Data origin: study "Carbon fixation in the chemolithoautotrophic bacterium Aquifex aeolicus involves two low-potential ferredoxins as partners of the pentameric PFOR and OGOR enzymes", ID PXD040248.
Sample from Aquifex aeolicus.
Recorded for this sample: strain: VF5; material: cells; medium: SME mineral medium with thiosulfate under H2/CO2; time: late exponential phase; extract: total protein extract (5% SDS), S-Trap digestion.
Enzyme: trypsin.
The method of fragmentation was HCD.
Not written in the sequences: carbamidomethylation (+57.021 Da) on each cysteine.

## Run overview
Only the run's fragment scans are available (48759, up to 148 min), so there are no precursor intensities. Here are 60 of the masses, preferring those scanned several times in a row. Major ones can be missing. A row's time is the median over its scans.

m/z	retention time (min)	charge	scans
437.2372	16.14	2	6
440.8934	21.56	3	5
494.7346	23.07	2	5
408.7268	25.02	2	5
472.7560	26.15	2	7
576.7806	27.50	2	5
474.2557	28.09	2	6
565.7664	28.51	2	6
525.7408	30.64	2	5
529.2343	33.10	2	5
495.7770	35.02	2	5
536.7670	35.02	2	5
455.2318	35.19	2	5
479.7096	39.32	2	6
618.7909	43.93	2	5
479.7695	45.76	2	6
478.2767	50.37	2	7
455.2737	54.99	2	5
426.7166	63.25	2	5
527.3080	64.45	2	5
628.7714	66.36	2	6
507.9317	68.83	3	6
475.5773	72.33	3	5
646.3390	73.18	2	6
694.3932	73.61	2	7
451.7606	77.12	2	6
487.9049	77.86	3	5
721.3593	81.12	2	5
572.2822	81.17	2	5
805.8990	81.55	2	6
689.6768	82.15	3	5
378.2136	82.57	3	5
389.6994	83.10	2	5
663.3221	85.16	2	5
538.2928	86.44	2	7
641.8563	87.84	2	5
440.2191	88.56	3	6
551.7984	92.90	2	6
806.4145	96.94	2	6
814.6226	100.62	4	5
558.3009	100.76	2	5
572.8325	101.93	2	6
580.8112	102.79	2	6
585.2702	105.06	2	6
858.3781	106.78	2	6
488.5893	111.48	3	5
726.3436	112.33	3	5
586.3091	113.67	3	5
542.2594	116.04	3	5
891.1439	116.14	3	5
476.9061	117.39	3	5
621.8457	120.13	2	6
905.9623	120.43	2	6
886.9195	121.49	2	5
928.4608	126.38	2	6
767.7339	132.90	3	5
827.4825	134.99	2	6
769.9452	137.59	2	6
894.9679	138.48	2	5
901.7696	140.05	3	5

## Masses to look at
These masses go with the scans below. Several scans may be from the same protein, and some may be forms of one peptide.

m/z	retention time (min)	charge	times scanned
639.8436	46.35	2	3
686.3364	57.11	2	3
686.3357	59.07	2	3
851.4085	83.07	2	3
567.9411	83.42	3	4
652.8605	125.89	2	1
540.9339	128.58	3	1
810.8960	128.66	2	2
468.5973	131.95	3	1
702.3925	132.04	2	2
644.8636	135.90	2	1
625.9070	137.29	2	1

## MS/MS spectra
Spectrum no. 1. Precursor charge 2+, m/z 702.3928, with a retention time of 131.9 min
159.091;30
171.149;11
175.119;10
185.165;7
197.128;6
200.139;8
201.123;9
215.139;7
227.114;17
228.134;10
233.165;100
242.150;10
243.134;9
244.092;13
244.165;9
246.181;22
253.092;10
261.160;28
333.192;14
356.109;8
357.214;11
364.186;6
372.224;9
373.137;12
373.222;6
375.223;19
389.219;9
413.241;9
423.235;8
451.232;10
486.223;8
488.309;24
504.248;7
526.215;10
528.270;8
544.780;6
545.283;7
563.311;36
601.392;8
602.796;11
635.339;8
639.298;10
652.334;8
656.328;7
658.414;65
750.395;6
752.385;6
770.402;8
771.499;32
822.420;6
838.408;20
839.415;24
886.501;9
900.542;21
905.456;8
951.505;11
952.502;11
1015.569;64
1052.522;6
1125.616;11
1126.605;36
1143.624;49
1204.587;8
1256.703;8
Best match: FLQDEIGLLEVK (prob. 99%)
Assignments:
  215.139 int(EI-CO)
  233.165 a2
  242.150 int(LQ)
  243.134 int(EI)
  244.092 int(QD)
  246.181 y2
  261.160 b2
  357.214 y3-H2O
  373.137 int(QDE)
  375.223 y3
  389.219 b3
  413.241 int(EIGL)
  486.223 int(LQDE)
  488.309 y4
  504.248 b4
  563.311 y10-H2O 2+
  601.392 y5
  658.414 y6
  771.499 y7
  900.542 y8
  1015.569 y9
  1125.616 y10-H2O
  1126.605 y10-NH3
  1143.624 y10
  1256.703 y11

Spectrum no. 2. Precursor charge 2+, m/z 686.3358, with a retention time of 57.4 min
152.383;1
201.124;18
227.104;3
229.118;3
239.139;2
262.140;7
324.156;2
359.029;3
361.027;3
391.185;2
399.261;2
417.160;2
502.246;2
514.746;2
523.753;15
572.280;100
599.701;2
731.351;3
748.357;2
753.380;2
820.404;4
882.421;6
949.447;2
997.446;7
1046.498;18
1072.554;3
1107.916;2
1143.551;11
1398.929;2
Best match: DIPPESQTIEDK (prob. 99%)
Assignments:
  201.124 a2
  227.104 int(PE)
  229.118 b2
  262.140 y2
  324.156 int(PPE)
  391.185 y3
  514.746 y9-H2O 2+
  523.753 y9 2+
  572.280 y10 2+
  820.404 y7
  949.447 y8
  1046.498 y9
  1143.551 y10

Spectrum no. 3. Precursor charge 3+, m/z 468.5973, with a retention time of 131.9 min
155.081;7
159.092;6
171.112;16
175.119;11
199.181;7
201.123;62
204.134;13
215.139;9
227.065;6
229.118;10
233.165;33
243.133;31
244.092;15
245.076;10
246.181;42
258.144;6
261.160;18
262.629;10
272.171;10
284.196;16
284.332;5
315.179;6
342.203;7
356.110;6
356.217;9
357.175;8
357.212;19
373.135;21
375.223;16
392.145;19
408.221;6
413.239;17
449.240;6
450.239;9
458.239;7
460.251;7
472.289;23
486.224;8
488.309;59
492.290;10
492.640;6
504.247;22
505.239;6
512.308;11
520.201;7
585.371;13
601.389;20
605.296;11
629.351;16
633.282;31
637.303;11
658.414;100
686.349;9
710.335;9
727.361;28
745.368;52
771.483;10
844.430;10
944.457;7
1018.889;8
Same neutral mass as scan 1, at another charge and at about the same time. Recurring here: that scan's b2, b4, y2, y3, y4, y5, y6 and y7.
Best match: FLQDEIGLLEVK (prob. 99%)
Assignments:
  233.165 a2
  246.181 y2
  261.160 b2
  284.196 int(IGL)
  342.203 int(LEV)
  356.217 int(LLE)
  357.175 int(LQD)
  357.212 y3-H2O
  373.135 int(QDE)
  375.223 y3
  413.239 int(EIGL)
  488.309 y4
  504.247 b4
  601.389 y5
  605.296 a5
  633.282 b5
  658.414 y6
  771.483 y7

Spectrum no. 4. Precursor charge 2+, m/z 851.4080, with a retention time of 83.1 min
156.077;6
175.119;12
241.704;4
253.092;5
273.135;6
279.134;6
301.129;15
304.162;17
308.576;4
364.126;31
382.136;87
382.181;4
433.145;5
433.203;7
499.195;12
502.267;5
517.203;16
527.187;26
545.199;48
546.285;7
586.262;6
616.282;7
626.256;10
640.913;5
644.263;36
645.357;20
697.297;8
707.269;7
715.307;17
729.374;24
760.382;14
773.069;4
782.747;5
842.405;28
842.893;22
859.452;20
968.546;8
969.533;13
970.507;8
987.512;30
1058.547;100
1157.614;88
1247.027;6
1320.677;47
Best match: EDHYVAQVDVIEER (prob. 99%)
Assignments:
  175.119 y1
  253.092 int(DH)
  273.135 int(HY-CO)
  301.129 int(HY)
  304.162 y2
  364.126 b3-H2O
  382.136 b3
  433.203 y3
  517.203 a4
  527.187 b4-H2O
  545.199 b4
  546.285 y4
  626.256 b5-H2O
  644.263 b5
  645.357 y5
  697.297 b6-H2O
  715.307 b6
  729.374 y12 2+
  760.382 y6
  842.405 precursor-H2O 2+
  842.893 precursor-NH3 2+
  859.452 y7
  987.512 y8
  1058.547 y9
  1157.614 y10
  1320.677 y11

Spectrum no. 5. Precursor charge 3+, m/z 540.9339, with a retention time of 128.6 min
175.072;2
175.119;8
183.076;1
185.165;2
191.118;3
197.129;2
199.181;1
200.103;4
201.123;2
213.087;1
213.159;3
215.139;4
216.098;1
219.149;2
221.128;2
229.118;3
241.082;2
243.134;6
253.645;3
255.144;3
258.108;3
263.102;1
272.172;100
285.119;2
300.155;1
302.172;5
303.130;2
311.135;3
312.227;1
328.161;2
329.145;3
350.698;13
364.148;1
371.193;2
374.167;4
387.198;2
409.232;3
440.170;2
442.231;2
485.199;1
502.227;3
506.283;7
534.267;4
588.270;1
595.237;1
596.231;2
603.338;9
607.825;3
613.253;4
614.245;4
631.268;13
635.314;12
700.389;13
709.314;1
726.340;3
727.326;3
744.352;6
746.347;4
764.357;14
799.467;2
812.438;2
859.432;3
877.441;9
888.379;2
Best match: SSQAQEILETFDPR (prob. 99%)
Assignments:
  175.072 b2
  175.119 y1
  200.103 int(QA)
  213.087 int(DP)
  215.139 int(EI-CO)
  216.098 int(SQ)
  243.134 int(EI)
  255.144 y2-NH3
  258.108 int(QE)
  263.102 int(FD)
  272.172 y2
  285.119 b3-H2O
  303.130 b3
  311.135 int(AQE-H2O)
  328.161 int(QAQ)
  329.145 int(AQE)
  364.148 int(TFD)
  371.193 int(QEI)
  374.167 b4
  387.198 y3
  442.231 int(AQEI)
  485.199 b5-NH3
  502.227 b5
  534.267 y4
  613.253 b6-H2O
  614.245 b6-NH3
  631.268 b6
  635.314 y5
  726.340 b7-H2O
  727.326 b7-NH3
  744.352 b7
  746.347 y6-H2O
  764.357 y6
  859.432 y7-H2O
  877.441 y7
Looks chimeric with: VENFEEGTFVLVVPPPPHR (4+, m/z 541.54): b2 229.118, y3 409.232, y4 506.283, y5 603.338, y6 700.389

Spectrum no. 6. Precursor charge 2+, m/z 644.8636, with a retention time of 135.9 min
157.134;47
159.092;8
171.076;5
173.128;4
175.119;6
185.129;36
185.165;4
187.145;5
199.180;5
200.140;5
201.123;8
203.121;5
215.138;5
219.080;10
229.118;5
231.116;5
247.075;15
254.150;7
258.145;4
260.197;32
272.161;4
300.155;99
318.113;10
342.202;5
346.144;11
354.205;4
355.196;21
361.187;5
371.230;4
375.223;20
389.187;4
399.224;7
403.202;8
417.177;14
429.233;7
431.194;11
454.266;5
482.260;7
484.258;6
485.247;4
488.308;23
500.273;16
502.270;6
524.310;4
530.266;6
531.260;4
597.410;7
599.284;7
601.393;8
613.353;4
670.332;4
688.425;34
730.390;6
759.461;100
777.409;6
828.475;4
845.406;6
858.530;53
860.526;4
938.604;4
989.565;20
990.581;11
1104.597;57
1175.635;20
Best match: LADMVASILDIK (prob. 99%)
Assignments:
  157.134 a2
  173.128 int(SI-CO)
  185.129 b2
  201.123 int(SI)
  203.121 int(MV-CO)
  219.080 int(DM-CO)
  229.118 int(LD)
  231.116 int(MV)
  247.075 int(DM)
  258.145 int(VAS)
  260.197 y2
  272.161 a3
  300.155 b3
  318.113 int(ADM)
  342.202 int(ILD)
  346.144 int(DMV)
  371.230 y7-H2O 2+
  375.223 y3
  389.187 int(MVAS)
  403.202 a4
  417.177 int(ADMV)
  429.233 int(SILD)
  431.194 b4
  488.308 y4
  502.270 a5
  530.266 b5
  601.393 y5
  688.425 y6
  759.461 y7
  858.530 y8
  989.565 y9
  1104.597 y10
  1175.635 y11

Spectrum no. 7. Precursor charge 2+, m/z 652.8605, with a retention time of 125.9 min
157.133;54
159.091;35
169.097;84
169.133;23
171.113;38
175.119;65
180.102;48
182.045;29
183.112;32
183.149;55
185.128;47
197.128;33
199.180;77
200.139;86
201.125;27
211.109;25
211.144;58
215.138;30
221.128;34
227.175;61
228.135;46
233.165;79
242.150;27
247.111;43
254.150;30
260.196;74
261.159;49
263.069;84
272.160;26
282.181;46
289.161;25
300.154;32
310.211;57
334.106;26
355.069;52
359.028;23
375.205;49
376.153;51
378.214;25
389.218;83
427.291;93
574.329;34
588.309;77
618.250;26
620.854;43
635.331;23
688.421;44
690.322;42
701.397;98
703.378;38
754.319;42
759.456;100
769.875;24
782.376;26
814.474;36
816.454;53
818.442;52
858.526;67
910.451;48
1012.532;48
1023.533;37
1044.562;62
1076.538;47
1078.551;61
Relative to scan 6, this peptide measures about 15.99 Da heavier. Recurring here: that scan's b2, b3, y2, y6, y7 and y8.
Best match: LADM[+15.9949]VASILDIK (prob. 90%)
Assignments:
  157.133 a2
  185.128 b2
  260.196 y2
  272.160 a3
  300.154 b3
  688.421 y6
  759.456 y7
  858.526 y8

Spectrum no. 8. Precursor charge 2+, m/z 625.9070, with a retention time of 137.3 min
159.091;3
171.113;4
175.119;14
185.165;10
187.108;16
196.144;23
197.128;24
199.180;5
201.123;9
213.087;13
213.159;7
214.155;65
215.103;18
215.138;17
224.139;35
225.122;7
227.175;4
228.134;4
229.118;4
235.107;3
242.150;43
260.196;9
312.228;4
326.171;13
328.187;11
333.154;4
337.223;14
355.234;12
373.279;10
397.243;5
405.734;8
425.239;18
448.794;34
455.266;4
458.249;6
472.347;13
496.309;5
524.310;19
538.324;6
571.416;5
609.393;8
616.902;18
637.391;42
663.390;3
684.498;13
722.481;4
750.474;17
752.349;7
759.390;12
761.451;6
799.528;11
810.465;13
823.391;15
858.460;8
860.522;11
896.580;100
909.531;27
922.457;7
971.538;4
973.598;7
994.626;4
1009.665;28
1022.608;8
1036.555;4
Best match: QIIPDLVVLIK (prob. 99%)
Assignments:
  185.165 int(LV-CO)
  199.180 int(II-CO)
  201.123 int(DL-CO)
  213.087 int(PD)
  213.159 int(LV)
  214.155 a2
  224.139 b2-H2O
  225.122 b2-NH3
  227.175 int(II)
  229.118 int(DL)
  242.150 b2
  260.196 y2
  312.228 int(LVV)
  326.171 int(IPD)
  337.223 b3-H2O
  355.234 b3
  373.279 y3
  425.239 int(PDLV)
  448.794 y8 2+
  472.347 y4
  524.310 int(PDLVV)
  571.416 y5
  616.902 precursor-H2O 2+
  637.391 int(PDLVVL)
  684.498 y6
  761.451 b7-H2O
  799.528 y7
  860.522 b8-H2O
  896.580 y8
  973.598 b9-H2O
  1009.665 y9
Looks chimeric with: DVLVAFM[+15.9949]PWR (2+, m/z 625.32): y1 175.119, b2 215.103, b3 328.187, y3 458.249, y5 752.349, y6 823.391, y7 922.457

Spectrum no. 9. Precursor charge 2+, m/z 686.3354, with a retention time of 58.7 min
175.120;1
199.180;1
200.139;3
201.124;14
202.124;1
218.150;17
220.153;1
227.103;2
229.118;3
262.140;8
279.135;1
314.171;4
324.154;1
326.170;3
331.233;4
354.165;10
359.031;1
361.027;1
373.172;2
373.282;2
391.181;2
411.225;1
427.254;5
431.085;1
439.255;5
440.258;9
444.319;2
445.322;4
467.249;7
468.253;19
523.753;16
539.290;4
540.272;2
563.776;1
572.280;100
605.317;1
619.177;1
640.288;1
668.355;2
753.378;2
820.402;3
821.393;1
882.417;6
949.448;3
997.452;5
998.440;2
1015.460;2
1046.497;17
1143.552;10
Same precursor as scan 2. The peaks in common include that scan's y2, y3, y7, y8, y9, y9 2+, y10 and y10 2+.
Best match: DIPPESQTIEDK (prob. 99%)
Assignments:
  201.124 a2
  202.124 a2 M+1
  227.103 int(PE)
  229.118 b2
  262.140 y2
  324.154 int(PPE)
  326.170 b3
  373.172 y3-H2O
  391.181 y3
  523.753 y9 2+
  572.280 y10 2+
  605.317 y5
  820.402 y7
  949.448 y8
  1046.497 y9
  1143.552 y10

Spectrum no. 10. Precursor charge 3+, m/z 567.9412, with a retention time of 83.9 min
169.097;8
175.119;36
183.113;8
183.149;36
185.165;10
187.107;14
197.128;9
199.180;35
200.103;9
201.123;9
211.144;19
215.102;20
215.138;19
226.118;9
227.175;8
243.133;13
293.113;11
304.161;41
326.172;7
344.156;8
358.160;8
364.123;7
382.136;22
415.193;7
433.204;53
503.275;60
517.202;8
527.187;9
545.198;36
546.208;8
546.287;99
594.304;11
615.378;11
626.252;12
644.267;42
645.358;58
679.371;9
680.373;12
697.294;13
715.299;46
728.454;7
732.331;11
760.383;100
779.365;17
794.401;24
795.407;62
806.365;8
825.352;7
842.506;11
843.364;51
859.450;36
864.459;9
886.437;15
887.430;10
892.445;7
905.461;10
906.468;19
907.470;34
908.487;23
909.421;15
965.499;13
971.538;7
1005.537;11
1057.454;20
The same neutral mass as scan 4, in a different charge state. The peaks in common include that scan's b6, y1, y2, y3, y4, y5, y6 and y7.
Best match: EDHYVAQVDVIEER (prob. 99%)
Assignments:
  175.119 y1
  187.107 int(VD-CO)
  200.103 int(AQ)
  215.102 int(VD)
  215.138 int(IE-CO)
  243.133 int(IE)
  304.161 y2
  364.123 b3-H2O
  382.136 b3
  415.193 y3-H2O
  433.204 y3
  517.202 a4
  527.187 b4-H2O
  545.198 b4
  546.287 y4
  626.252 b5-H2O
  644.267 b5
  645.358 y5
  697.294 b6-H2O
  715.299 b6
  760.383 y6
  825.352 b7-H2O
  843.364 b7
  859.450 y7
  1057.454 b9

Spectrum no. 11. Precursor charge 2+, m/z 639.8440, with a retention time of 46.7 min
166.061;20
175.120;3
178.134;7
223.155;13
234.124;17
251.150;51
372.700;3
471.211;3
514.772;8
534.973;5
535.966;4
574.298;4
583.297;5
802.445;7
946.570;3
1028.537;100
Best match: LHPESAEAGVIR (prob. 90%)
Assignments:
  175.120 y1
  223.155 a2
  251.150 b2
  514.772 y10 2+
  574.298 y11-H2O 2+
  583.297 y11 2+
  802.445 y8
  1028.537 y10

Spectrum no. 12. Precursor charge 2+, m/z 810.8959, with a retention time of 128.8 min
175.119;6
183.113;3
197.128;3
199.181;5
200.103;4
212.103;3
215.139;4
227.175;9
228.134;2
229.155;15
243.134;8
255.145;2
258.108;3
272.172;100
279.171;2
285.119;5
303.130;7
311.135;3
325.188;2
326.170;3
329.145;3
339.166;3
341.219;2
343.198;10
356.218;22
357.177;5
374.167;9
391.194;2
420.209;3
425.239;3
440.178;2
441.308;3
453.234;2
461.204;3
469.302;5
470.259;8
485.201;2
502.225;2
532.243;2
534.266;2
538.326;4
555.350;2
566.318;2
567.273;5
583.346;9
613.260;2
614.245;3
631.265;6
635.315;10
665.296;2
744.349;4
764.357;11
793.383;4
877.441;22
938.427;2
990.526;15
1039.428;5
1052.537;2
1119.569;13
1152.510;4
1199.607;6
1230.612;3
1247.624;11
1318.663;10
Same neutral mass as scan 5, at another charge and at about the same time. The peaks in common include scan 5's b6, b7, y1, y2, y4, y5, y6 and y7.
Best match: SSQAQEILETFDPR (prob. 99%)
Assignments:
  175.119 y1
  199.181 int(IL-CO)
  200.103 int(QA)
  215.139 int(EI-CO)
  227.175 int(IL)
  243.134 int(EI)
  255.145 y2-NH3
  258.108 int(QE)
  272.172 y2
  285.119 b3-H2O
  303.130 b3
  311.135 int(AQE-H2O)
  329.145 int(AQE)
  356.218 int(EIL)
  374.167 b4
  461.204 int(TFDP)
  485.201 b5-NH3
  502.225 b5
  534.266 y4
  613.260 b6-H2O
  614.245 b6-NH3
  631.265 b6
  635.315 y5
  744.349 b7
  764.357 y6
  877.441 y7
  990.526 y8
  1119.569 y9
  1247.624 y10
  1318.663 y11

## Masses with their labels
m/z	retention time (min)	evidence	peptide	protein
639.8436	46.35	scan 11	LHPESAEAGVIR	lon
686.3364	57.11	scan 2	DIPPESQTIEDK	lon
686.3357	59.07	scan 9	DIPPESQTIEDK	lon
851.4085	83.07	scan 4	EDHYVAQVDVIEER	lon
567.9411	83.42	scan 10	EDHYVAQVDVIEER	lon
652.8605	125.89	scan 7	LADM[+15.9949]VASILDIK	lon
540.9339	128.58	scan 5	SSQAQEILETFDPR	lon
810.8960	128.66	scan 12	SSQAQEILETFDPR	lon
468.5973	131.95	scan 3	FLQDEIGLLEVK	lon
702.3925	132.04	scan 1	FLQDEIGLLEVK	lon
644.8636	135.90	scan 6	LADMVASILDIK	lon
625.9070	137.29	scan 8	QIIPDLVVLIK	lon

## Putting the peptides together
- Scans 1, 2, 3, 4, 5, 6, 7, 8, 9, 10, 11 and 12: 7 peptides of Lon protease (lon, O66605). These scans cover residues 113-138, 157-167, 175-200, 209-220 and 293-304 of its 795 residues.